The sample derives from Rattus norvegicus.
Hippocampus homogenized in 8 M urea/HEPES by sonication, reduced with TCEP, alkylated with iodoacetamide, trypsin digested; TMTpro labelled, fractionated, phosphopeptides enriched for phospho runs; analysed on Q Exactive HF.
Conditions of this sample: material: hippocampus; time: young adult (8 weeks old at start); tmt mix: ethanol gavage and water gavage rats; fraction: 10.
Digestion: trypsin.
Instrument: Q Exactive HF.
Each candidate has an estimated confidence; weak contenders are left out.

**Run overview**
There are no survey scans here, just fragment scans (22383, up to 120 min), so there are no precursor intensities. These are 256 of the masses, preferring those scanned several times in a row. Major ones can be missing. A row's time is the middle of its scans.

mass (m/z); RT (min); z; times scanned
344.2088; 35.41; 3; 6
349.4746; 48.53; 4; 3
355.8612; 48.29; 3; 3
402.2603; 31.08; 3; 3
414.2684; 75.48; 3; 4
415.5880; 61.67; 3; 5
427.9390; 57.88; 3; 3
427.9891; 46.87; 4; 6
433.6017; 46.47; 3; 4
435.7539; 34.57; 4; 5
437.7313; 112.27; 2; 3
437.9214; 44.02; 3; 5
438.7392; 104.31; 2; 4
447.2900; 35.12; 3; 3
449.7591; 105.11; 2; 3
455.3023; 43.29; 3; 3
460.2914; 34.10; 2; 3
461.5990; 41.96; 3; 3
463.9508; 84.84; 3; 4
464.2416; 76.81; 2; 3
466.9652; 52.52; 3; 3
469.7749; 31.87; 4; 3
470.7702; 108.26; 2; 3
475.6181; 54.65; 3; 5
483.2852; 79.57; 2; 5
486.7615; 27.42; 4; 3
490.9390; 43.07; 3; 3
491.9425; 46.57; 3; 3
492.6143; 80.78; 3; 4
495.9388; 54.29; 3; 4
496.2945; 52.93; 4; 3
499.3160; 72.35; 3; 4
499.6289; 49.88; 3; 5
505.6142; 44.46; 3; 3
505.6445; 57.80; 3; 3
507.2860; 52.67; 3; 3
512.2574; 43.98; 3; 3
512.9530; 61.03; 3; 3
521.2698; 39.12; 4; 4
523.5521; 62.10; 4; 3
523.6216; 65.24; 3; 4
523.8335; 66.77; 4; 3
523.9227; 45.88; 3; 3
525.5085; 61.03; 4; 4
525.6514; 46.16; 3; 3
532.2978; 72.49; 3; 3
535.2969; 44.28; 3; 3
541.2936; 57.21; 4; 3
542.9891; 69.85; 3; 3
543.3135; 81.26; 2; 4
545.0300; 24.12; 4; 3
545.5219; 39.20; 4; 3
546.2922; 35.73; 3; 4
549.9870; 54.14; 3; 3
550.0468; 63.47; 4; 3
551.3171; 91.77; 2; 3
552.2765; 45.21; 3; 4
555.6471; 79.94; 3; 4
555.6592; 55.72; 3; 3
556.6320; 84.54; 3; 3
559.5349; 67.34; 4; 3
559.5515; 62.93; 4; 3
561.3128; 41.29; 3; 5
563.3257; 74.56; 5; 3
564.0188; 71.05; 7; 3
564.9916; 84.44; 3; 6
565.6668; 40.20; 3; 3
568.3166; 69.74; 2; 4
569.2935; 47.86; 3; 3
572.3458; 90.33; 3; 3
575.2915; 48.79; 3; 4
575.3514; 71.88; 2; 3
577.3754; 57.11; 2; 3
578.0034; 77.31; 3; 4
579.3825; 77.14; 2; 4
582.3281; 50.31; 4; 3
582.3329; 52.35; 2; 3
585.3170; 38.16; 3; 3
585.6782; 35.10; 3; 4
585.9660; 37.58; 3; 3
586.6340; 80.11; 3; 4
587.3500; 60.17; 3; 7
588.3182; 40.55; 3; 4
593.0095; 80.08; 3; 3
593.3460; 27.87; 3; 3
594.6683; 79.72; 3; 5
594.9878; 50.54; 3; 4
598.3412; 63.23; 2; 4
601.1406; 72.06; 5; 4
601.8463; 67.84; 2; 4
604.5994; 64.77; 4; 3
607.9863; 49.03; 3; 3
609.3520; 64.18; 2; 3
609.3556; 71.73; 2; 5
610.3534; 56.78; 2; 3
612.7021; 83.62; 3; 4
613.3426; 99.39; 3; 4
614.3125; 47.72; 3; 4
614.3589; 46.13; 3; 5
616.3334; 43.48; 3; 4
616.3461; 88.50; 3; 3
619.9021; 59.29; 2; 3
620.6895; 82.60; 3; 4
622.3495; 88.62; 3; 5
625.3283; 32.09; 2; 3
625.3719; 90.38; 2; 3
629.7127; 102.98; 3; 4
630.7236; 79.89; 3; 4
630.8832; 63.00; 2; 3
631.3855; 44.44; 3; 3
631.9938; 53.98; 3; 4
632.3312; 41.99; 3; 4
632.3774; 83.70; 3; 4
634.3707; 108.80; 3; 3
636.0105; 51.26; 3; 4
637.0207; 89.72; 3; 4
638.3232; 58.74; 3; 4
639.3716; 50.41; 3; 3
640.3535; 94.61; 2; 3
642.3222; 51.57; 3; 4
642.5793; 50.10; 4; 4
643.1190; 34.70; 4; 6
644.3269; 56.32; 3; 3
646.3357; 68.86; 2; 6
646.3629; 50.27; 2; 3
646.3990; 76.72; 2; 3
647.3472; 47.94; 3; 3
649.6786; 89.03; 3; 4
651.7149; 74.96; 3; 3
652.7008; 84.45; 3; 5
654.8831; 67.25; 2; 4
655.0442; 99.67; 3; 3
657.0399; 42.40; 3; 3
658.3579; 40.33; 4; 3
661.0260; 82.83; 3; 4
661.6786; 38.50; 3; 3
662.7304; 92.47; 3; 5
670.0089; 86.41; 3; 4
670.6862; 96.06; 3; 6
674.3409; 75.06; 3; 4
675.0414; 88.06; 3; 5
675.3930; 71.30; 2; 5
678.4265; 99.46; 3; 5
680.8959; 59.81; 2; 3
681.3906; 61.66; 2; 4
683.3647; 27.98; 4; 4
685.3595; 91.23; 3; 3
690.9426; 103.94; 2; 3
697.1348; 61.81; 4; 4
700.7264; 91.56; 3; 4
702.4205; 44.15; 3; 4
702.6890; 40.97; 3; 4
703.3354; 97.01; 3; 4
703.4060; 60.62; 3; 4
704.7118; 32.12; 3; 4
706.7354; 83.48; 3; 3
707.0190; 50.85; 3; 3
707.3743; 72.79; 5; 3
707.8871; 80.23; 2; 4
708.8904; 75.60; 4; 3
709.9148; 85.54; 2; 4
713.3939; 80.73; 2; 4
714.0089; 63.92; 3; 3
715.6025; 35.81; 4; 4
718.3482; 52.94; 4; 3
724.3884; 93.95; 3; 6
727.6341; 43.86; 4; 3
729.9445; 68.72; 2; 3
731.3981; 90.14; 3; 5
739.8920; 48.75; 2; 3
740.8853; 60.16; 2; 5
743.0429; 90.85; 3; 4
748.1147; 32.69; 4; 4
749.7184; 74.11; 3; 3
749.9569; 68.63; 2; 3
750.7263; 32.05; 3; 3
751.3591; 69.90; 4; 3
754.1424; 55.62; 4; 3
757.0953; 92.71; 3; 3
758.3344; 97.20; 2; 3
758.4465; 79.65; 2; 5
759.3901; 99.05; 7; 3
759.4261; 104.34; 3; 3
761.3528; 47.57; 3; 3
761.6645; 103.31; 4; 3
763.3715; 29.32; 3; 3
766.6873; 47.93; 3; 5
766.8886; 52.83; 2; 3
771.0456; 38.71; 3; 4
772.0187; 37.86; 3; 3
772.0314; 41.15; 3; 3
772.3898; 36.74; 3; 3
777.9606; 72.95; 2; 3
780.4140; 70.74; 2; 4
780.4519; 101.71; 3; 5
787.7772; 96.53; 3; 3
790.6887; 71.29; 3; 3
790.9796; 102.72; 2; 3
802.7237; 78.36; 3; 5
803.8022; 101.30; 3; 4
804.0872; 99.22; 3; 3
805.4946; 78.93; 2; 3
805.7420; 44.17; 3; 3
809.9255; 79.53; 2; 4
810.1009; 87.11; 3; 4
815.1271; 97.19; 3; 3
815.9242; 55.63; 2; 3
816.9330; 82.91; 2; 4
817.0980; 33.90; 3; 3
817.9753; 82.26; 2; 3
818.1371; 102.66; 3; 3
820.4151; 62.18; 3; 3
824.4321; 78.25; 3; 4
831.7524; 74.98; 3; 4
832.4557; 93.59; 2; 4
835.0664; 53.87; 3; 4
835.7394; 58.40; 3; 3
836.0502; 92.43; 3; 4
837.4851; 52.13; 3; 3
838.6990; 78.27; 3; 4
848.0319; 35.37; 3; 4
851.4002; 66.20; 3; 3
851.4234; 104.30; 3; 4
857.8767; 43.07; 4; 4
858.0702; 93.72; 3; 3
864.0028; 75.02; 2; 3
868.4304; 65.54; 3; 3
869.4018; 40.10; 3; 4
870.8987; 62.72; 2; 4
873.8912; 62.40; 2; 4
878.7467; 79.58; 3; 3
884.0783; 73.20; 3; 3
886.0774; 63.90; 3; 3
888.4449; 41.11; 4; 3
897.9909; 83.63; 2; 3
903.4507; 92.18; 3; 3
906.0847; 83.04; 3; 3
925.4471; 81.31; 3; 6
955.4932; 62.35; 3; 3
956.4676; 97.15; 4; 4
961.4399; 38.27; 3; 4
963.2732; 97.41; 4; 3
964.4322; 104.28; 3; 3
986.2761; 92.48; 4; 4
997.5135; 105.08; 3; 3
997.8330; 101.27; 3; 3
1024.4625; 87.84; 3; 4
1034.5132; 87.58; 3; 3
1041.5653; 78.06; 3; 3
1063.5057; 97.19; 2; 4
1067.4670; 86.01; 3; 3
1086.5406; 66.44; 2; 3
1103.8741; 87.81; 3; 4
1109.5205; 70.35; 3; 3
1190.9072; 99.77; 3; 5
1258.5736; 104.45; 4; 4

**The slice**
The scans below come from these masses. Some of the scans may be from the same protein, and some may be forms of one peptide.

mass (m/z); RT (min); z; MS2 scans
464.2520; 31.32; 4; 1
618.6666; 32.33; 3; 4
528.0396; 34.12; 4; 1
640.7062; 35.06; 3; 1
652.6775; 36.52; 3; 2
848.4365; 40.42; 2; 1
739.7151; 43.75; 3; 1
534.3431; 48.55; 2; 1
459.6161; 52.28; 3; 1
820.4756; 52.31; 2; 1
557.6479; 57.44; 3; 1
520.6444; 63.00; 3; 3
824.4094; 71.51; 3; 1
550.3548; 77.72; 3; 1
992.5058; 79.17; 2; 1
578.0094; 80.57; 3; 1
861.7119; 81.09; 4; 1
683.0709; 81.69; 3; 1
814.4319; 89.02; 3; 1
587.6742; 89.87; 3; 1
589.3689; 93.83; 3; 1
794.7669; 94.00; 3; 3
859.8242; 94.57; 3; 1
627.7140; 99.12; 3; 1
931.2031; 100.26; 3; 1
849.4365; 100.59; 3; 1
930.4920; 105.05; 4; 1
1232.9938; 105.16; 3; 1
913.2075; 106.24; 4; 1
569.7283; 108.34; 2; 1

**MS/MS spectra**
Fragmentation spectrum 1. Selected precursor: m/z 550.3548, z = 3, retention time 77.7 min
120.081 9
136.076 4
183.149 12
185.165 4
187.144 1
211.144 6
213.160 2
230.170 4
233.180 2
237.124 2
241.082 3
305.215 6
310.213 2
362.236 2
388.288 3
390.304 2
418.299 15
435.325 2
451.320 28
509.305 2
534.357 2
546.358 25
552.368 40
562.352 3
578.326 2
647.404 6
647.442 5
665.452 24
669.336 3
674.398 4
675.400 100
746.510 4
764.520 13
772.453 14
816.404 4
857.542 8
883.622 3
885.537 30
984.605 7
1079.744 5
Identified fragments:
* 183.149 = int. PI-CO
* 185.165 = int. IV-CO
* 211.144 = int. PI
* 213.160 = int. IV
* 305.215 = cleaved tag
* 310.213 = int. PIV
* 390.304 = a1
* 418.299 = b1
* 451.320 = y1
* 534.357 = y2-H2O
* 546.358 = b2
* 552.368 = y2
* 647.404 = a3
* 647.442 = y3-H2O
* 665.452 = y3
* 675.400 = b3
* 746.510 = y4-H2O
* 764.520 = y4
* 772.453 = b4
* 857.542 = a5
* 885.537 = b5
* 984.605 = b6
Potential peptides: {"[+304.2071]-LQEPIVLTK[+304.2071]": "99%"}
Source protein: Rho GTPase-activating protein 12 (Arhgap12, A0A8I6AN18)

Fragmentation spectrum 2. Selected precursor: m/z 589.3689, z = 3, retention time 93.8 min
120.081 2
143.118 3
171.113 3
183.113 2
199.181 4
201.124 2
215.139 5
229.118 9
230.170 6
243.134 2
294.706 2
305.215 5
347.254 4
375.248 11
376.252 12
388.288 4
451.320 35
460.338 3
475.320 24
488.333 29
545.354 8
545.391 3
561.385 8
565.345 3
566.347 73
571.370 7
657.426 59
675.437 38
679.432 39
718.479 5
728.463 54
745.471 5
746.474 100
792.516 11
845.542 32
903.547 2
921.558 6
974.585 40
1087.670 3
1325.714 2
Identified fragments:
* 143.118 = int. AV-CO
* 171.113 = int. AV
* 183.113 = int. LS-H2O
* 201.124 = int. LS
* 215.139 = int. EL-CO
* 229.118 = int. VE
* 243.134 = int. EL
* 305.215 = cleaved tag
* 376.252 = b1
* 451.320 = y1
* 475.320 = b2
* 566.347 = y2
* 657.426 = b4-H2O
* 675.437 = b4
* 679.432 = y3
* 718.479 = a5
* 728.463 = b5-H2O
* 746.474 = b5
* 792.516 = y4
* 845.542 = b6
* 903.547 = y5-H2O
* 921.558 = y5
* 974.585 = b7
* 1087.670 = b8
Potential peptides: {"[+304.2071]-AVLSAVELLDK[+304.2071]": "99%"}
Source protein: Inter alpha-trypsin inhibitor, heavy chain 4 (Itih4, F7EYF5)

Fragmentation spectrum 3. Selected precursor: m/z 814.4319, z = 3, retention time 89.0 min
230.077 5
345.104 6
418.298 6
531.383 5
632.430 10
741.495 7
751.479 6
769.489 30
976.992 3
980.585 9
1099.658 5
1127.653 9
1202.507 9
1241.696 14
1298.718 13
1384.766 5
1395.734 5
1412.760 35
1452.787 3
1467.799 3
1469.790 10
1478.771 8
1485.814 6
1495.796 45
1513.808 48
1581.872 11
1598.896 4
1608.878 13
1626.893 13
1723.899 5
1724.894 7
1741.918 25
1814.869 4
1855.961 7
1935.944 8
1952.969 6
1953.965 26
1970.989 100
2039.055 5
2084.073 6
Identified fragments: nothing assigned
Potential peptides: no reliable match

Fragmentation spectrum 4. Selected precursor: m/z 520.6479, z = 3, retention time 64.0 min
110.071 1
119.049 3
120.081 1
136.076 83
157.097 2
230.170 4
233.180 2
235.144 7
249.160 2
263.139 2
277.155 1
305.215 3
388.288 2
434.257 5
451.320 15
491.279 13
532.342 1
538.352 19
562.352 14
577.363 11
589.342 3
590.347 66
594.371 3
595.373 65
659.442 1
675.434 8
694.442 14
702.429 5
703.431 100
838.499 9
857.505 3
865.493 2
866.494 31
Identified fragments:
* 136.076 = imm(Y)
* 157.097 = int. GV
* 235.144 = int. YV-CO
* 249.160 = int. LY-CO
* 263.139 = int. YV
* 277.155 = int. LY
* 305.215 = cleaved tag
* 434.257 = b1
* 451.320 = y1
* 491.279 = b2
* 538.352 = y2
* 562.352 = a3
* 577.363 = y3-H2O
* 590.347 = b3
* 595.373 = y3
* 675.434 = a4
* 694.442 = y4
* 703.431 = b4
* 838.499 = a5
* 857.505 = y5
* 866.494 = b5
Potential peptides: {"[+304.2071]-EGVLYVGSK[+304.2071]": "99%"}
Source protein: Alpha-synuclein (Snca, P37377) (or a close relative)

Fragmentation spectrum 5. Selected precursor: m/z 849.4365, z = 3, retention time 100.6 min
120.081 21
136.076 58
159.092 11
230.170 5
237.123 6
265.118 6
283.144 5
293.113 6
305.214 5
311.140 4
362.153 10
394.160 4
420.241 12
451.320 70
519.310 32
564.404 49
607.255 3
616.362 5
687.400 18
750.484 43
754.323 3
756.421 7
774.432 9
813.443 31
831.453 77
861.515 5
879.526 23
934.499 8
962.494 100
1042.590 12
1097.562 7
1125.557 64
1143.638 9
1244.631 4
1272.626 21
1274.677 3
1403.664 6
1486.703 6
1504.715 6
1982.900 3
Identified fragments:
* 120.081 = imm(F)
* 136.076 = imm(Y)
* 159.092 = imm(W)
* 237.123 = int. TY-CO
* 265.118 = int. TY
* 283.144 = int. YF-CO
* 293.113 = int. YE
* 305.214 = cleaved tag
* 311.140 = int. YF
* 394.160 = int. TYE
* 420.241 = b1
* 451.320 = y1
* 519.310 = b2
* 564.404 = y2
* 607.255 = int. PASGMY
* 616.362 = b3
* 687.400 = b4
* 750.484 = y3
* 756.421 = b5-H2O
* 774.432 = b5
* 813.443 = b6-H2O
* 831.453 = b6
* 861.515 = y4-H2O
* 879.526 = y4
* 934.499 = a7
* 962.494 = b7
* 1042.590 = y5
* 1097.562 = a8
* 1125.557 = b8
* 1143.638 = y6
* 1244.631 = a9
* 1272.626 = b9
* 1274.677 = y7
* 1403.664 = b10
* 1486.703 = b11-H2O
* 1504.715 = b11
* 1982.900 = b14
Potential peptides: {"[+304.2071]-DVPASGMYFMTYEWLK[+304.2071]": "99%"}
Source protein: Mitochondrial carnitine/acylcarnitine carrier protein (Slc25a20, P97521)

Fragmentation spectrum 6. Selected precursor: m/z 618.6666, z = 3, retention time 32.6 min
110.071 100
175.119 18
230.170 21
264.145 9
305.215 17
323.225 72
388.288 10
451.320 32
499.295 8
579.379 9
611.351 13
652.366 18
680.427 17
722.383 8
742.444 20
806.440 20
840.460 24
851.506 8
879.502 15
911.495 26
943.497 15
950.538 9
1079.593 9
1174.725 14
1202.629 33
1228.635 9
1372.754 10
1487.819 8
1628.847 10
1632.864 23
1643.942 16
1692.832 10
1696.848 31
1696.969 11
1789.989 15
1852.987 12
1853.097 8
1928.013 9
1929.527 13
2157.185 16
Identified fragments:
* 110.071 = imm(H)
* 305.215 = cleaved tag
* 451.320 = y1
* 579.379 = y2
* 652.366 = b3
* 680.427 = y3
* 742.444 = b5-CH4SO
* 806.440 = b5
* 840.460 = y4
* 879.502 = b6-CH4SO
* 911.495 = y5
* 943.497 = b6
* 950.538 = b7-CH4SO
* 1202.629 = y8
Potential peptides: {"[+304.2071]-M[+15.9949]VTPGHAC[+57.0215]TQK[+304.2071]": "99%"}
Source protein: Fructose-bisphosphate aldolase A (Aldoa, P05065)

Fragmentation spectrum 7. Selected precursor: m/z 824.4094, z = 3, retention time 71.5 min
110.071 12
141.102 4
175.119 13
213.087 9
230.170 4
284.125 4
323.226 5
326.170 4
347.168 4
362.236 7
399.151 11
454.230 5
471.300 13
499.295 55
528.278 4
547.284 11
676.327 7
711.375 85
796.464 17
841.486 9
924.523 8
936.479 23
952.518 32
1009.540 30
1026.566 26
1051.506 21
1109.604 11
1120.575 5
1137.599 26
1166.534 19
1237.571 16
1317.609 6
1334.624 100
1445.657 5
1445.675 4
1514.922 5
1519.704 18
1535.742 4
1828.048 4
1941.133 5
Identified fragments:
* 110.071 = imm(H)
* 175.119 = y1
* 213.087 = int. PD
* 284.125 = int. PAD
* 326.170 = int. PDL
* 347.168 = y3
* 362.236 = b1
* 399.151 = int. PADD
* 454.230 = int. PDLQ
* 471.300 = a2
* 499.295 = b2
* 547.284 = y5
* 676.327 = y6
* 711.375 = b4
* 924.523 = a6
* 936.479 = y8
* 952.518 = b6
* 1009.540 = b7
* 1051.506 = y9
* 1109.604 = a8
* 1120.575 = b8-NH3
* 1137.599 = b8
* 1166.534 = y10
* 1237.571 = y11
* 1334.624 = y12
* 1445.657 = y13-NH3
* 1519.704 = y14
* 1535.742 = b12
Potential peptides: {"[+304.2071]-GHPDLQGQPADDIFESIGDR": "99%"}
Source protein: Protein ERGIC-53 (Lman1, Q62902)

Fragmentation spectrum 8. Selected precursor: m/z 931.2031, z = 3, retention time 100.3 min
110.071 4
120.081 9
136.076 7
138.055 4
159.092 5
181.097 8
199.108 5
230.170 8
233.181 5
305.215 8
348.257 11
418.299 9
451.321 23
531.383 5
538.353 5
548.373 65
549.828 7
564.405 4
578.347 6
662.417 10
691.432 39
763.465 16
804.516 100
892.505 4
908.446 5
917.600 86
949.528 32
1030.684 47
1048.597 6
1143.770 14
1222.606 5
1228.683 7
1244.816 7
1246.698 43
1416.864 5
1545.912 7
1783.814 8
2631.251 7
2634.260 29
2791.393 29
Identified fragments:
* 181.097 = int. PT-H2O
* 199.108 = int. PT
* 305.215 = cleaved tag
* 451.321 = y1
* 548.373 = y2
* 578.347 = b3
* 662.417 = y3
* 691.432 = b4
* 763.465 = y4
* 804.516 = b5
* 892.505 = y5
* 917.600 = b6
* 949.528 = y6
* 1030.684 = b7
* 1048.597 = y7
* 1143.770 = b8
* 1228.683 = y9-H2O
* 1244.816 = b9
* 1246.698 = y9
* 1416.864 = b11
* 1545.912 = b12
Potential peptides: {"[+304.2071]-SVSLIILLTDGEPTVGETNPK[+304.2071]": "99%"}
Source protein: Inter alpha-trypsin inhibitor, heavy chain 4 (Itih4, F7EYF5)

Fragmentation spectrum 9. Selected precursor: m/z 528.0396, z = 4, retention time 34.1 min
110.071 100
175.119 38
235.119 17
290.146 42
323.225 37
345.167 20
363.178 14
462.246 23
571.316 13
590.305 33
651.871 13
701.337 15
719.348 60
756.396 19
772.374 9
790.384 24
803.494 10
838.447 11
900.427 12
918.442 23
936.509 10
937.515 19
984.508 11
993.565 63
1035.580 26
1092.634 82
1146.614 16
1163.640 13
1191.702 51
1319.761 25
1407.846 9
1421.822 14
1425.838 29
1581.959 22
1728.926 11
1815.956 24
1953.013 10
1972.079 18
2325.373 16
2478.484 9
Identified fragments:
* 110.071 = imm(H)
* 175.119 = y1
* 235.119 = b2
* 290.146 = y2
* 345.167 = b3-H2O
* 363.178 = b3
* 462.246 = b4
* 590.305 = b5
* 651.871 = y9-NH3²⁺
* 701.337 = b6-H2O
* 719.348 = b6
* 772.374 = b7-H2O
* 790.384 = b7
* 900.427 = b8-H2O
* 918.442 = b8
* 993.565 = y6
* 1092.634 = y7
* 1191.702 = y8
* 1319.761 = y9
* 1972.079 = y15
Potential peptides: {"HPQVQEAQVVGVK[+304.2071]DDR": "99%"}
Source protein: Medium-chain acyl-CoA ligase ACSF2, mitochondrial (Acsf2, Q499N5)

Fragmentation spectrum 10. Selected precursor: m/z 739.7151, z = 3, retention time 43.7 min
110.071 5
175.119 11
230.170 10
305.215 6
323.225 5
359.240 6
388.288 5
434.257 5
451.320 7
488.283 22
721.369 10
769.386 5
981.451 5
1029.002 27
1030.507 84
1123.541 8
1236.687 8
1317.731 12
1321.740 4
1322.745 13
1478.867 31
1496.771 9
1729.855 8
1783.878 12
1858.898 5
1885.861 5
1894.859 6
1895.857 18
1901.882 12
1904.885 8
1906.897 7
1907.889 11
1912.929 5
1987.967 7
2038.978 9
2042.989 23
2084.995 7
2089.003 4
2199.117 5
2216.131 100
Identified fragments:
* 175.119 = y1
* 305.215 = cleaved tag
* 359.240 = y3
* 434.257 = b1
* 488.283 = y4
* 721.369 = b4
* 981.451 = b6
* 1236.687 = y8
* 1496.771 = y10
* 1729.855 = b10
* 1783.878 = y13
* 1858.898 = b11
Potential peptides: {"[+304.2071]-EGTEMENSK[+304.2071]DELAR": "90%"}
Source protein: Nucleotide exchange factor SIL1 (Sil1, Q6P6S4)

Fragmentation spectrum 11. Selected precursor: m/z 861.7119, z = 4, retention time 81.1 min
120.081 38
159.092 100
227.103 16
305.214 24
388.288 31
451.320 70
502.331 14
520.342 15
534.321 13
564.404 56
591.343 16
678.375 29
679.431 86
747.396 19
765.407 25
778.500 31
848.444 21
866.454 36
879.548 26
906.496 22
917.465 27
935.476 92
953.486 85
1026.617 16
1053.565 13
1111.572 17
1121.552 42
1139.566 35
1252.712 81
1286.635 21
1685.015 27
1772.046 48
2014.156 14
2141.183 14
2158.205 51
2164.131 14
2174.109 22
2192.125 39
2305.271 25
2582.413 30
Identified fragments:
* 120.081 = imm(F)
* 159.092 = imm(W)
* 227.103 = int. PE
* 305.214 = cleaved tag
* 451.320 = y1
* 502.331 = int. SK[+304.2071]-H2O
* 520.342 = int. SK[+304.2071]
* 534.321 = b2
* 564.404 = y2
* 591.343 = b3
* 678.375 = b4
* 679.431 = y3
* 747.396 = b5-H2O
* 765.407 = b5
* 778.500 = y4
* 848.444 = b6-H2O
* 866.454 = b6
* 879.548 = y5
* 935.476 = b7-H2O
* 953.486 = b7
* 1026.617 = y6
* 1111.572 = a8
* 1121.552 = b8-H2O
* 1139.566 = b8
* 1252.712 = y8
* 1286.635 = b9
* 1685.015 = y9
* 1772.046 = y10
* 2014.156 = y12
* 2141.183 = y14-NH3
* 2158.205 = y14
* 2164.131 = a15
* 2174.109 = b15-H2O
* 2192.125 = b15
* 2305.271 = y15
Potential peptides: {"[+304.2071]-TQGSSTSWFGSNQSK[+304.2071]PEFTVDLK[+304.2071]": "99%"}
Source protein: Rho GTPase-activating protein 12 (Arhgap12, A0A8I6AN18)

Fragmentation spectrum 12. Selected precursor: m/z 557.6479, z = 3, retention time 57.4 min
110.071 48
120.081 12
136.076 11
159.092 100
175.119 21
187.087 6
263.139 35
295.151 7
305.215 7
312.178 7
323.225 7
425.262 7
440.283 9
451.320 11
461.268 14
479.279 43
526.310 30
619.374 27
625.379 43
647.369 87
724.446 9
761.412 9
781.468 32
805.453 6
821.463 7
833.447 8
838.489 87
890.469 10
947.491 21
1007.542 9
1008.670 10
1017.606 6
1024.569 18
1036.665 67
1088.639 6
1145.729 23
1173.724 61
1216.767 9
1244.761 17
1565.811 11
Identified fragments:
* 110.071 = imm(H)
* 159.092 = imm(W)
* 175.119 = y1
* 295.151 = y2-NH3
* 305.215 = cleaved tag
* 312.178 = y2
* 425.262 = y3
* 461.268 = b2-H2O
* 479.279 = b2
* 526.310 = y4
* 619.374 = a4
* 625.379 = y5
* 647.369 = b4
* 724.446 = y6
* 781.468 = y7
* 805.453 = a5
* 821.463 = y8-NH3
* 833.447 = b5
* 838.489 = y8
* 890.469 = b6
* 947.491 = b7
* 1007.542 = y9-NH3
* 1024.569 = y9
Potential peptides: {"[+304.2071]-SSPAWGGVVTLHR": "99%"}
Source protein: Alanyl-tRNA editing protein Aarsd1 (Aarsd1, Q5XI97)

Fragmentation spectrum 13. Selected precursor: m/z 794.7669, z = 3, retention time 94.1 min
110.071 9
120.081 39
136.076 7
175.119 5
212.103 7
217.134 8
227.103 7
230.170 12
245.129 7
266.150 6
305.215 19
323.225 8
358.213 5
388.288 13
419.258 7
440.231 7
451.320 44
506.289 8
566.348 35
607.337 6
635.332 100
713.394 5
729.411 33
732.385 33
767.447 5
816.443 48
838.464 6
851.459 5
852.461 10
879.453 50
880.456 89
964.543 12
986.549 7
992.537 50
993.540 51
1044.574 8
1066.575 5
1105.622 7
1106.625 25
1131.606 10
Identified fragments:
* 120.081 = imm(F)
* 136.076 = imm(Y)
* 217.134 = int. PF-CO
* 227.103 = int. EP
* 245.129 = int. PF
* 305.215 = cleaved tag
* 358.213 = int. PFI
* 419.258 = b1
* 451.320 = y1
* 506.289 = b2
* 566.348 = y2
* 607.337 = a3
* 635.332 = b3
* 729.411 = y3
* 732.385 = b4
* 816.443 = y4
* 851.459 = a5
* 879.453 = b5
* 964.543 = a6
* 986.549 = y6
* 992.537 = b6
* 993.540 = b6+i
* 1105.622 = b7
Potential peptides: {"[+304.2071]-NSEPFIIFSGGLSYDK[+304.2071]": "99%"}
Source protein: Syntaxin binding protein 5L (Stxbp5l, D3ZU84)

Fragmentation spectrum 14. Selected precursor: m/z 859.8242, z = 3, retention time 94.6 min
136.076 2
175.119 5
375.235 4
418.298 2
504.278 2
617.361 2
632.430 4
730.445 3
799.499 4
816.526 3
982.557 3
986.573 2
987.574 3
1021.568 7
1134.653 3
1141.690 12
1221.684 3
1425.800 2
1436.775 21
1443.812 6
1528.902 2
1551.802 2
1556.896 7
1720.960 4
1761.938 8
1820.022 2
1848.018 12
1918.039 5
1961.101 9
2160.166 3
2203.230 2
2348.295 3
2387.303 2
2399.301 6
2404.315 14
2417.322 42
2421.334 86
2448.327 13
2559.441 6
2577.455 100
Identified fragments:
* 136.076 = imm(Y)
* 175.119 = y1
* 375.235 = y3
* 418.298 = b1
* 504.278 = y4
* 617.361 = y5
* 632.430 = a3
* 730.445 = y6
* 799.499 = b4-NH3
* 816.526 = b4
* 1021.568 = y8
* 1134.653 = y9
* 1141.690 = b7
* 1221.684 = y10
* 1425.800 = b10-H2O
* 1436.775 = y12
* 1443.812 = b10
* 1528.902 = a11
* 1551.802 = y13
* 1556.896 = b11
* 1761.938 = y15
* 1820.022 = a13
* 1848.018 = b13
* 1918.039 = y16
* 1961.101 = b14
* 2160.166 = y18
* 2203.230 = b16
* 2577.455 = precursor
Potential peptides: {"[+304.2071]-LLERPLDSQSIYQLIEISR": "99%"}
Source protein: Secretogranin-2 (Scg2, P10362)

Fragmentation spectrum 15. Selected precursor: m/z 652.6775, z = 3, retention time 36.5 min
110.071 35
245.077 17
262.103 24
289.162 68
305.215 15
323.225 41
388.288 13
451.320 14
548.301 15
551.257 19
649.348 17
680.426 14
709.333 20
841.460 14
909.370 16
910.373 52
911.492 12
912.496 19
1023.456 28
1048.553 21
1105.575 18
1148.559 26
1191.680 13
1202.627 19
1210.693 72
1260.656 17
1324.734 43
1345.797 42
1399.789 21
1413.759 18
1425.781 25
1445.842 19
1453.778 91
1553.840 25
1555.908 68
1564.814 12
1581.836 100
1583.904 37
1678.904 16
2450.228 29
Identified fragments:
* 245.077 = y2-NH3
* 262.103 = y2
* 305.215 = cleaved tag
* 548.301 = b2
* 649.348 = b3
* 1210.693 = b5
* 1324.734 = b6
* 1425.781 = a7
* 1453.778 = b7
* 1553.840 = a8
* 1564.814 = b8-NH3
* 1581.836 = b8
Potential peptides: {"[+304.2071]-ENTEK[+304.2071]NEQINE": "99%"}
Source protein: Secretogranin-2 (Scg2, P10362)

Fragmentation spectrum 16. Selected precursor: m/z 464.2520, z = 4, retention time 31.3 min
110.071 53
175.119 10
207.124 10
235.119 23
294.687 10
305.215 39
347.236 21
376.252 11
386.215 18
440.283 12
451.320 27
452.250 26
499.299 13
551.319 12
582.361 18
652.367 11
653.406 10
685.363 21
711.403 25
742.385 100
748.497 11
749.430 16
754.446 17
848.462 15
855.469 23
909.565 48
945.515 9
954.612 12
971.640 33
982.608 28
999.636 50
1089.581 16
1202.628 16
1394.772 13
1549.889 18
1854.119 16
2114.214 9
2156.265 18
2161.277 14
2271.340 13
Same neutral mass as scan 6, in a different charge state. Recurring here: scan 6's b3, y1 and y8.
Identified fragments:
* 110.071 = imm(H)
* 305.215 = cleaved tag
* 451.320 = y1
* 452.250 = b1
* 551.319 = b2
* 652.367 = b3
* 1202.628 = y8
Potential peptides: {"[+304.2071]-M[+15.9949]VTPGHAC[+57.0215]TQK[+304.2071]": "70%"}
Source protein: Fructose-bisphosphate aldolase A (Aldoa, P05065), if the peptide is right

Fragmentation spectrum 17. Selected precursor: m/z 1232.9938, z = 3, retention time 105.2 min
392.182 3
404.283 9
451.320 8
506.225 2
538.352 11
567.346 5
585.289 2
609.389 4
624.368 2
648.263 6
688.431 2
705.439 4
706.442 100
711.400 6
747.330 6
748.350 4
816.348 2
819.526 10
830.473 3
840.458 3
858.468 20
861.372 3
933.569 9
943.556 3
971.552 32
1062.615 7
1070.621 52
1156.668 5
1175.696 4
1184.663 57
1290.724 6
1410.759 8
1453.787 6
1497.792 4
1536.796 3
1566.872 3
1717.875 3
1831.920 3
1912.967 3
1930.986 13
Identified fragments:
* 392.182 = int. LYD
* 404.283 = b1
* 451.320 = y1
* 538.352 = y2
* 567.346 = b2
* 609.389 = y3
* 624.368 = b3
* 648.263 = int. PESGYN
* 688.431 = y4-H2O
* 706.442 = y4
* 711.400 = b4
* 819.526 = y5
* 830.473 = a5
* 840.458 = b5-H2O
* 858.468 = b5
* 933.569 = y6
* 943.556 = a6
* 971.552 = b6
* 1062.615 = y7
* 1070.621 = b7
* 1156.668 = a8
* 1175.696 = y8
* 1184.663 = b8
* 1290.724 = y9
* 1410.759 = b10
* 1453.787 = y10
* 1497.792 = b11
* 1536.796 = b12-H2O
* 1566.872 = y11
* 1717.875 = b13
* 1831.920 = b14
* 1912.967 = b15-H2O
* 1930.986 = b15
Potential peptides: {"[+304.2071]-VYGSFLVNPESGYNVSLLYDLENLPASK[+304.2071]": "99%"}
Source protein: Actin-related protein 2/3 complex subunit 2 (Arpc2, P85970)

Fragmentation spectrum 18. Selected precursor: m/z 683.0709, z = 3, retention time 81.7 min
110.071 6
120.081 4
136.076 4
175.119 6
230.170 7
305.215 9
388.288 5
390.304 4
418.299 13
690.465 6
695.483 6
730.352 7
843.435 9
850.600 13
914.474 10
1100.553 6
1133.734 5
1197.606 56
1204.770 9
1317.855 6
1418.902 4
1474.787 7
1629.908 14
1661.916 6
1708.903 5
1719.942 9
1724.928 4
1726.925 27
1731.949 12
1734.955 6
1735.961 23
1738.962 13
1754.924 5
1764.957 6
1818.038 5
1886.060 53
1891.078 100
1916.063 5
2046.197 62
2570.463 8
Identified fragments:
* 120.081 = imm(F)
* 136.076 = imm(Y)
* 175.119 = y1
* 305.215 = cleaved tag
* 390.304 = a1
* 418.299 = b1
* 730.352 = y6
* 843.435 = y7
* 850.600 = b2
* 914.474 = y8
* 1100.553 = y9
* 1133.734 = b4
* 1197.606 = y10
* 1204.770 = b5
* 1317.855 = b6
* 1418.902 = b7
* 1629.908 = y11
Potential peptides: {"[+304.2071]-LK[+304.2071]PWALTFSYGR": "99%"}
Source protein: Fructose-bisphosphate aldolase A (Aldoa, P05065)

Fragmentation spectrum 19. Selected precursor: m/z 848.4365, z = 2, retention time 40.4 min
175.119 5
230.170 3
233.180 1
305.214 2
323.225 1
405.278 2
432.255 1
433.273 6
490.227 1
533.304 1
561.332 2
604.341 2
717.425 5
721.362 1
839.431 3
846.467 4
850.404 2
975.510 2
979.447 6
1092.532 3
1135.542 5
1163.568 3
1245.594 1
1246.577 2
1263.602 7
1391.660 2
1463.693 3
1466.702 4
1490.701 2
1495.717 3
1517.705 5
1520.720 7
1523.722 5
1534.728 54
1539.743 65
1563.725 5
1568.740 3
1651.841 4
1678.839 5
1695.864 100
Identified fragments:
* 175.119 = y1
* 305.214 = cleaved tag
* 405.278 = a1
* 432.255 = y4
* 433.273 = b1
* 533.304 = y5
* 561.332 = b2
* 604.341 = y6
* 717.425 = y7
* 721.362 = b3
* 839.431 = precursor-H2O²⁺
* 846.467 = y8
* 850.404 = b4
* 975.510 = y9
* 979.447 = b5
* 1092.532 = b6
* 1135.542 = y10
* 1163.568 = b7
* 1245.594 = y11-H2O
* 1246.577 = y11-NH3
* 1263.602 = y11
* 1695.864 = precursor
Potential peptides: {"[+304.2071]-QQC[+57.0215]EELATGTVR": "99%"}
Source protein: Sorting nexin-4 (Snx4, A0A8I6AAD8)

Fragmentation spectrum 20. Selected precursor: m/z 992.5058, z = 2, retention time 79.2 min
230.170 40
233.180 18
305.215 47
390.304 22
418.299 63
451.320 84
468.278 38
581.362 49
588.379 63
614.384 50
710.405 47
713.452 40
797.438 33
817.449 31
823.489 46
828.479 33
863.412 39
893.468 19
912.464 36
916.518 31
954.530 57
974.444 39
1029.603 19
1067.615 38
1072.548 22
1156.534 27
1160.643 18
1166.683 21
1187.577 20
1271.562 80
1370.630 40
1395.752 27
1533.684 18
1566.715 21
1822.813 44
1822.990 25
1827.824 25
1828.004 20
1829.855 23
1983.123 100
Identified fragments:
* 305.215 = cleaved tag
* 390.304 = a1
* 418.299 = b1
* 451.320 = y1
* 581.362 = b2
* 614.384 = y2
* 713.452 = y3
* 797.438 = b4
* 828.479 = y4
* 912.464 = b5
* 1072.548 = y6
* 1156.534 = b7
* 1187.577 = y7
* 1271.562 = b8
* 1370.630 = b9
* 1533.684 = b10
* 1566.715 = y10
Potential peptides: {"[+304.2071]-LYTDDEDDVYK[+304.2071]": "99%"}
Source protein: Secretogranin-2 (Scg2, P10362)

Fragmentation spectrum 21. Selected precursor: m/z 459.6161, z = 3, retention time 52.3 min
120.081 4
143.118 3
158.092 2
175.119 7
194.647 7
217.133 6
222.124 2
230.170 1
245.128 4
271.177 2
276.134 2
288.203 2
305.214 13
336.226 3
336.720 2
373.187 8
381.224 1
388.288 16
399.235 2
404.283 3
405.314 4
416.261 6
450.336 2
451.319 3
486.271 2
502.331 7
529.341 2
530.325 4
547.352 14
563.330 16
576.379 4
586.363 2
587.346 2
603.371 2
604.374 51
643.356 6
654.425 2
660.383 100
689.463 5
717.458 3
Identified fragments:
* 120.081 = imm(F)
* 158.092 = y1-NH3
* 175.119 = y1
* 217.133 = int. PF-CO
* 245.128 = int. PF
* 271.177 = y2-NH3
* 276.134 = int. FQ
* 288.203 = y2
* 305.214 = cleaved tag
* 373.187 = int. PFQ
* 399.235 = y3-NH3
* 405.314 = a1
* 416.261 = y3
* 486.271 = int. IPFQ
* 529.341 = b2-H2O
* 530.325 = b2-NH3
* 547.352 = b2
* 563.330 = y4
* 576.379 = a3
* 586.363 = b3-H2O
* 587.346 = b3-NH3
* 604.374 = b3
* 643.356 = y5-NH3
* 660.383 = y5
* 689.463 = a4
* 717.458 = b4
Potential peptides: {"K[+304.2071]NGIPFQLR": "80%", "[+304.2071]-KNGIPFQLR": "20%"}
The peaks do not settle the modification site.
Source protein: glutathione transferase (Gstt3, A0A8I6GKZ0)

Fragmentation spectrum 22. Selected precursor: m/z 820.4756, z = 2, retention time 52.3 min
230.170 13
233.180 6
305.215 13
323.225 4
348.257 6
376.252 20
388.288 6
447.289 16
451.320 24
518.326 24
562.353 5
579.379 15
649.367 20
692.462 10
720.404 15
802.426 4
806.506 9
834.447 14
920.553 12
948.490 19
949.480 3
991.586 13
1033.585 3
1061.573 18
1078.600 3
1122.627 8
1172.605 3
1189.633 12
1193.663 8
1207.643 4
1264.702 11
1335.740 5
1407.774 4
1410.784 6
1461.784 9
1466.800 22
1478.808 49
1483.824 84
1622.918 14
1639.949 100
Identified fragments:
* 305.215 = cleaved tag
* 348.257 = a1
* 376.252 = b1
* 447.289 = b2
* 451.320 = y1
* 518.326 = b3
* 562.353 = y2-NH3
* 579.379 = y2
* 649.367 = b4
* 692.462 = y3
* 720.404 = b5
* 806.506 = y4
* 834.447 = b6
* 920.553 = y5
* 948.490 = b7
* 991.586 = y6
* 1033.585 = a8
* 1061.573 = b8
* 1122.627 = y7
* 1172.605 = b9-NH3
* 1189.633 = b9
* 1193.663 = y8
* 1264.702 = y9
* 1639.949 = precursor
Potential peptides: {"[+304.2071]-AAAMANNLQK[+304.2071]": "99%"}
Source protein: RNA-binding protein 39 (Rbm39, Q5BJP4)

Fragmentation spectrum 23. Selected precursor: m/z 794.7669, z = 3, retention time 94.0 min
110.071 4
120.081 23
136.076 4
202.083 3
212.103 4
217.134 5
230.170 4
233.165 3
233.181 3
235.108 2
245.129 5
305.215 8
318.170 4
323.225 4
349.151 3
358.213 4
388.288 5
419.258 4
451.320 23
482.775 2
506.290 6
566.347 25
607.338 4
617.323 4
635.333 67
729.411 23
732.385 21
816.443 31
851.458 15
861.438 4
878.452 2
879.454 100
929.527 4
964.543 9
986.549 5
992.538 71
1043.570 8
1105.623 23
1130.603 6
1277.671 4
Same precursor as scan 13 and at about the same time. Shared peaks include that scan's b5, b6, b7, y1, y2, y3, y4 and y6.
Identified fragments:
* 120.081 = imm(F)
* 136.076 = imm(Y)
* 202.083 = int. SGG
* 217.134 = int. PF-CO
* 235.108 = int. FS
* 245.129 = int. PF
* 305.215 = cleaved tag
* 349.151 = int. FSGG
* 358.213 = int. PFI
* 419.258 = b1
* 451.320 = y1
* 506.290 = b2
* 566.347 = y2
* 607.338 = a3
* 617.323 = b3-H2O
* 635.333 = b3
* 729.411 = y3
* 732.385 = b4
* 816.443 = y4
* 851.458 = a5
* 861.438 = b5-H2O
* 879.454 = b5
* 929.527 = y5
* 964.543 = a6
* 986.549 = y6
* 992.538 = b6
* 1043.570 = y7
* 1105.623 = b7
* 1130.603 = y8
* 1277.671 = y9
Potential peptides: {"[+304.2071]-NSEPFIIFSGGLSYDK[+304.2071]": "99%"}
Source protein: Syntaxin binding protein 5L (Stxbp5l, D3ZU84)

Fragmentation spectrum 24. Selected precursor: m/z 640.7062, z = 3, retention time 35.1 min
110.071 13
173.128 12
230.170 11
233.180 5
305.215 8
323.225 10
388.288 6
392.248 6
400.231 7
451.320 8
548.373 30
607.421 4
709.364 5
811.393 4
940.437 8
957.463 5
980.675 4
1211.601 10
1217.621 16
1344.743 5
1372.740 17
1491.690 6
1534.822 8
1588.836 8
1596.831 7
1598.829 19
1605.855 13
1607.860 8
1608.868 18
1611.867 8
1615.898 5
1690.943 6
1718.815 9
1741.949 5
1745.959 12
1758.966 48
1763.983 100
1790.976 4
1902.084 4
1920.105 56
Identified fragments:
* 305.215 = cleaved tag
* 392.248 = b1
* 451.320 = y1
* 548.373 = y2
* 811.393 = b5
* 940.437 = b6
* 980.675 = y3
* 1344.743 = a7
* 1372.740 = b7
* 1920.105 = precursor
Potential peptides: {"[+304.2071]-SMSSNEK[+304.2071]PK[+304.2071]": "90%"}
Source protein: Protein ERGIC-53 (Lman1, Q62902)

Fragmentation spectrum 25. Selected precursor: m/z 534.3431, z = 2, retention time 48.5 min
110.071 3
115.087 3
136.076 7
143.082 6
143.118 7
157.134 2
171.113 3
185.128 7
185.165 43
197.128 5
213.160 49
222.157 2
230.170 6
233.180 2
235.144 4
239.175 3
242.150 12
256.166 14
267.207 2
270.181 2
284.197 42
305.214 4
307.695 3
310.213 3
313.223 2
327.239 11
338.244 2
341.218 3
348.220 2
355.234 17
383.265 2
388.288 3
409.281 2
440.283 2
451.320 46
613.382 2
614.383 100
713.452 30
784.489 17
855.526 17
Identified fragments:
* 115.087 = int. AA-CO
* 136.076 = imm(Y)
* 143.082 = int. AA
* 143.118 = int. AV-CO
* 157.134 = int. LA-CO
* 171.113 = int. AV
* 185.128 = int. LA
* 185.165 = a2
* 213.160 = b2
* 242.150 = int. AAV
* 256.166 = int. LAA
* 284.197 = b3
* 305.214 = cleaved tag
* 327.239 = a4
* 355.234 = b4
* 451.320 = y1
* 614.383 = y2
* 713.452 = y3
* 784.489 = y4
* 855.526 = y5
Potential peptides: {"VLAAVYK[+304.2071]": "98%"}
Source protein: Fructose-bisphosphate aldolase A (Aldoa, P05065) (or a close relative)

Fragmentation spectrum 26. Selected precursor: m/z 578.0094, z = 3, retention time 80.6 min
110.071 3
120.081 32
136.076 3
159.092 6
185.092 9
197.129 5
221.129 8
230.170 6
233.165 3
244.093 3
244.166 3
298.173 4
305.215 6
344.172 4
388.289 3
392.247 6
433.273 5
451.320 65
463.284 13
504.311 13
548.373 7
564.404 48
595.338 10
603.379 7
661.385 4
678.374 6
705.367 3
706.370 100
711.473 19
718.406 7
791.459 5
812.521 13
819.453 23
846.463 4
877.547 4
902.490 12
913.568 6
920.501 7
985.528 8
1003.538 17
Identified fragments:
* 120.081 = imm(F)
* 244.093 = int. DQ
* 305.215 = cleaved tag
* 392.247 = b1
* 451.320 = y1
* 463.284 = b2
* 564.404 = y2
* 678.374 = a4
* 706.370 = b4
* 711.473 = y3
* 791.459 = a5
* 812.521 = y4
* 819.453 = b5
* 902.490 = b6-H2O
* 913.568 = y5
* 920.501 = b6
* 1003.538 = b7-H2O
Potential peptides: {"[+304.2071]-SADQLTTFLK[+304.2071]": "99%"}
Source protein: FRY like transcription coactivator (Fryl, D3ZQY4)

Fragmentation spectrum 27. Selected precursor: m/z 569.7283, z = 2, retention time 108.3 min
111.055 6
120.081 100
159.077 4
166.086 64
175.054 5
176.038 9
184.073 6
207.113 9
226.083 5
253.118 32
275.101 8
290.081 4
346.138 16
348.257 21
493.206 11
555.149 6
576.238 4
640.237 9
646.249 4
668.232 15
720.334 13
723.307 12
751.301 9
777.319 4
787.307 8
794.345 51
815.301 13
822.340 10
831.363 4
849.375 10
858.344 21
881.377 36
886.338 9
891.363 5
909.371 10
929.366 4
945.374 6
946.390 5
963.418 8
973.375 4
Identified fragments: nothing assigned
Potential peptides: no confident match

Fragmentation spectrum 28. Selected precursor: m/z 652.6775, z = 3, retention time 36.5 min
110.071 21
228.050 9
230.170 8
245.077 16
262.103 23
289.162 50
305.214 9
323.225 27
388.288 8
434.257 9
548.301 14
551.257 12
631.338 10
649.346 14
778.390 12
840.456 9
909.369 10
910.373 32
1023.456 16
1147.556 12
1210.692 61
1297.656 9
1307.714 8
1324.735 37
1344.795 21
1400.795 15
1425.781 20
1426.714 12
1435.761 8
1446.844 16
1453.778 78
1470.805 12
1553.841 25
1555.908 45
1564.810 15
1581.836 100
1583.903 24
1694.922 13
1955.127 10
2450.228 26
Same precursor as scan 15 and at about the same time. The peaks in common include scan 15's b2, b3, b5, b6, b7, b8 and y2.
Identified fragments:
* 245.077 = y2-NH3
* 262.103 = y2
* 305.214 = cleaved tag
* 434.257 = b1
* 548.301 = b2
* 631.338 = b3-H2O
* 649.346 = b3
* 778.390 = b4
* 1210.692 = b5
* 1307.714 = b6-NH3
* 1324.735 = b6
* 1425.781 = a7
* 1435.761 = b7-H2O
* 1453.778 = b7
* 1553.841 = a8
* 1564.810 = b8-NH3
* 1581.836 = b8
* 1694.922 = b9
Potential peptides: {"[+304.2071]-ENTEK[+304.2071]NEQINE": "99%"}
Source protein: Secretogranin-2 (Scg2, P10362)

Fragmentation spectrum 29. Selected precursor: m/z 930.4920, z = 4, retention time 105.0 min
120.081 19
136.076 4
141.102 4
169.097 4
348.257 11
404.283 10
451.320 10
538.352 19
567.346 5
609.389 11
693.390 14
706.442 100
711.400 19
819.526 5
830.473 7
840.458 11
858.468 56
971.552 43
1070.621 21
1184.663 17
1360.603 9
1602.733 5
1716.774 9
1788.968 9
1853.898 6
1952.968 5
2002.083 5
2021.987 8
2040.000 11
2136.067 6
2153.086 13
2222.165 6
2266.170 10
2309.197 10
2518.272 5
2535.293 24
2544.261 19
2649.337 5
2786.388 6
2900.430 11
Identified fragments: nothing assigned
Potential peptides: not identified

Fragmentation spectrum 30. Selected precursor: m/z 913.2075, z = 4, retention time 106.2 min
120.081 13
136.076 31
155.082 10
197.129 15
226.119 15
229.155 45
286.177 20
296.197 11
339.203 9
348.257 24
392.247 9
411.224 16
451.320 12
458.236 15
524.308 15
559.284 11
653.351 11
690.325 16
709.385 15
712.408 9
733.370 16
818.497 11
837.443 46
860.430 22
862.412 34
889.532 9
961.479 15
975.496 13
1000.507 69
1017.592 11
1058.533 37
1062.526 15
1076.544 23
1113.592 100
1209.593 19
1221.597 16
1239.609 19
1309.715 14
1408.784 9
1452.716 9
Identified fragments:
* 120.081 = imm(F)
* 136.076 = imm(Y)
* 155.082 = int. PG
* 226.119 = int. PQ
* 339.203 = int. PQL
* 392.247 = b1
* 458.236 = y4
* 559.284 = y5
* 690.325 = y6
* 733.370 = b4
* 860.430 = y8
* 862.412 = b5
* 961.479 = y9
* 975.496 = b6
* 1058.533 = b7-H2O
* 1062.526 = y10
* 1076.544 = b7
* 1209.593 = y11
* 1221.597 = b8-H2O
* 1239.609 = b8
* 1452.716 = y14
Potential peptides: {"[+304.2071]-SPEDELTYPQLFTAGMLSGVFTTGIMTPGER": "90%"}
Source protein: Mitochondrial carnitine/acylcarnitine carrier protein (Slc25a20, P97521)

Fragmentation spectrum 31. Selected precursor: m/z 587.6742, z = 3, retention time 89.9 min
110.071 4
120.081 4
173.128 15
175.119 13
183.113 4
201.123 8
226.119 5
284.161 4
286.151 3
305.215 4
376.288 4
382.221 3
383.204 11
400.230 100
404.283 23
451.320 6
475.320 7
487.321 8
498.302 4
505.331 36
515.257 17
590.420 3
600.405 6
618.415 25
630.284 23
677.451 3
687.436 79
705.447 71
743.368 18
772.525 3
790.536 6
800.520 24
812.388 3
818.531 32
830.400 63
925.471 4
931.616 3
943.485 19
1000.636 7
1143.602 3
Identified fragments:
* 173.128 = int. IS-CO
* 175.119 = y1
* 183.113 = int. IS-H2O
* 201.123 = int. IS
* 226.119 = int. PQ
* 286.151 = y2-NH3
* 305.215 = cleaved tag
* 376.288 = a1
* 382.221 = y3-H2O
* 383.204 = y3-NH3
* 400.230 = y3
* 404.283 = b1
* 487.321 = b2-H2O
* 505.331 = b2
* 515.257 = y4
* 590.420 = a3
* 600.405 = b3-H2O
* 618.415 = b3
* 630.284 = y5
* 677.451 = a4
* 687.436 = b4-H2O
* 705.447 = b4
* 743.368 = y6
* 790.536 = a5
* 800.520 = b5-H2O
* 812.388 = y7-H2O
* 818.531 = b5
* 830.400 = y7
* 925.471 = y8-H2O
* 931.616 = b6
* 943.485 = y8
* 1000.636 = b7-H2O
* 1143.602 = y10
Potential peptides: {"[+304.2071]-VTISLLSLDDPQR": "99%"}
Source protein: Inter alpha-trypsin inhibitor, heavy chain 4 (Itih4, F7EYF5)

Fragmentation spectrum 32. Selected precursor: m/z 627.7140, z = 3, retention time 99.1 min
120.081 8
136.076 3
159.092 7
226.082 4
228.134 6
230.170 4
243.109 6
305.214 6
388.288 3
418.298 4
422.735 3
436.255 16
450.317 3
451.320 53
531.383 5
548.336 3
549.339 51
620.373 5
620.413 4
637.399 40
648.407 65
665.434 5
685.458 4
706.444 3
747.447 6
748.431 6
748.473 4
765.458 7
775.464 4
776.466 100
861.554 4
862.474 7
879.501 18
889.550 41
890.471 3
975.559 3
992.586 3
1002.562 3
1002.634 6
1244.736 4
Identified fragments:
* 159.092 = imm(W)
* 228.134 = int. VQ
* 243.109 = int. NQ
* 305.214 = cleaved tag
* 436.255 = b1
* 451.320 = y1
* 549.339 = b2
* 620.373 = y2-NH3
* 620.413 = a3
* 637.399 = y2
* 648.407 = b3
* 747.447 = y3-H2O
* 748.431 = y3-NH3
* 748.473 = a4
* 765.458 = y3
* 776.466 = b4
* 861.554 = a5
* 862.474 = y4-NH3
* 879.501 = y4
* 889.550 = b5
* 975.559 = y5-NH3
* 992.586 = y5
* 1002.634 = b6
* 1244.736 = b8
Potential peptides: {"[+304.2071]-MLVQLINQWK[+304.2071]": "99%"}
Source protein: FRY like transcription coactivator (Fryl, D3ZQY4)

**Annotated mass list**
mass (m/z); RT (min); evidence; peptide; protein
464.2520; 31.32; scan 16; [+304.2071]-M[+15.9949]VTPGHAC[+57.0215]TQK[+304.2071] (uncertain); Aldoa, if the peptide is right
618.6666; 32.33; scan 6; [+304.2071]-M[+15.9949]VTPGHAC[+57.0215]TQK[+304.2071]; Aldoa
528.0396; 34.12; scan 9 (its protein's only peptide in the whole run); HPQVQEAQVVGVK[+304.2071]DDR; Acsf2 (rests on one peptide)
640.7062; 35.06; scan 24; [+304.2071]-SMSSNEK[+304.2071]PK[+304.2071]; Lman1
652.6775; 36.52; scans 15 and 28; [+304.2071]-ENTEK[+304.2071]NEQINE; Scg2
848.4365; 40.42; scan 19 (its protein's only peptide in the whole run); [+304.2071]-QQC[+57.0215]EELATGTVR; Snx4 (rests on one peptide)
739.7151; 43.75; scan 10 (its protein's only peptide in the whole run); [+304.2071]-EGTEMENSK[+304.2071]DELAR; Sil1 (rests on one peptide)
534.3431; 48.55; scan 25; VLAAVYK[+304.2071]; Aldoa (or a close relative)
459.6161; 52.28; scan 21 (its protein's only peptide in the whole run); K[+304.2071]NGIPFQLR (site uncertain); Gstt3 (rests on one peptide)
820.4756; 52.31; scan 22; [+304.2071]-AAAMANNLQK[+304.2071]; Rbm39
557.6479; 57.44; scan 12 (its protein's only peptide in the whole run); [+304.2071]-SSPAWGGVVTLHR; Aarsd1 (rests on one peptide)
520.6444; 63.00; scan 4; [+304.2071]-EGVLYVGSK[+304.2071]; Snca (or a close relative)
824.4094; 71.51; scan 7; [+304.2071]-GHPDLQGQPADDIFESIGDR; Lman1
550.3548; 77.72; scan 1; [+304.2071]-LQEPIVLTK[+304.2071]; Arhgap12
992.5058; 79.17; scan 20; [+304.2071]-LYTDDEDDVYK[+304.2071]; Scg2
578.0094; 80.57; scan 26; [+304.2071]-SADQLTTFLK[+304.2071]; Fryl
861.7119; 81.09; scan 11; [+304.2071]-TQGSSTSWFGSNQSK[+304.2071]PEFTVDLK[+304.2071]; Arhgap12
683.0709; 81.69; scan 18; [+304.2071]-LK[+304.2071]PWALTFSYGR; Aldoa
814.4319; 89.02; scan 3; not assigned; -
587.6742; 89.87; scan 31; [+304.2071]-VTISLLSLDDPQR; Itih4
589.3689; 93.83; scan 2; [+304.2071]-AVLSAVELLDK[+304.2071]; Itih4
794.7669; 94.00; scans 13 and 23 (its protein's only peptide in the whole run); [+304.2071]-NSEPFIIFSGGLSYDK[+304.2071]; Stxbp5l (rests on one peptide)
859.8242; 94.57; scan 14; [+304.2071]-LLERPLDSQSIYQLIEISR; Scg2
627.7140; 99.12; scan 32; [+304.2071]-MLVQLINQWK[+304.2071]; Fryl
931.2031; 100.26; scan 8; [+304.2071]-SVSLIILLTDGEPTVGETNPK[+304.2071]; Itih4
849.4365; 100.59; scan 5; [+304.2071]-DVPASGMYFMTYEWLK[+304.2071]; Slc25a20
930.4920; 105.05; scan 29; not assigned; -
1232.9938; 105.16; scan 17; [+304.2071]-VYGSFLVNPESGYNVSLLYDLENLPASK[+304.2071]; Arpc2
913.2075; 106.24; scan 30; [+304.2071]-SPEDELTYPQLFTAGMLSGVFTTGIMTPGER; Slc25a20
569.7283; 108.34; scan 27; not assigned; -

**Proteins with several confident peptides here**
- Scans 1 and 11: 2 peptides of Rho GTPase-activating protein 12 (Arhgap12, A0A8I6AN18). These scans cover residues 408-416 and 500-522 of its 843 residues.
- Scans 2, 8 and 31: 3 peptides of Inter alpha-trypsin inhibitor, heavy chain 4 (Itih4, F7EYF5). These scans cover residues 355-365, 376-396 and 852-864 of its 933 residues.
- Scans 5 and 30: 2 peptides of Mitochondrial carnitine/acylcarnitine carrier protein (Slc25a20, P97521). These scans cover residues 103-133 and 179-194 of its 301 residues.
- Scans 6, 18 and 25: 3 peptides of Fructose-bisphosphate aldolase A (Aldoa, P05065). These scans cover residues 209-215, 233-243 and 293-304 of its 364 residues. 1 of the peptides could also come from a close relative. Scan 16 may belong here too.
- Scans 7 and 24: 2 peptides of Protein ERGIC-53 (Lman1, Q62902). These scans cover residues 318-337 and 464-472 of its 517 residues.
- Scans 14, 15, 20 and 28: 3 peptides of Secretogranin-2 (Scg2, P10362). These scans cover residues 227-237, 272-282 and 340-358 of its 619 residues.
- Scans 26 and 32: 2 peptides of FRY like transcription coactivator (Fryl, D3ZQY4). These scans cover residues 753-762 and 1892-1901 of its 3118 residues.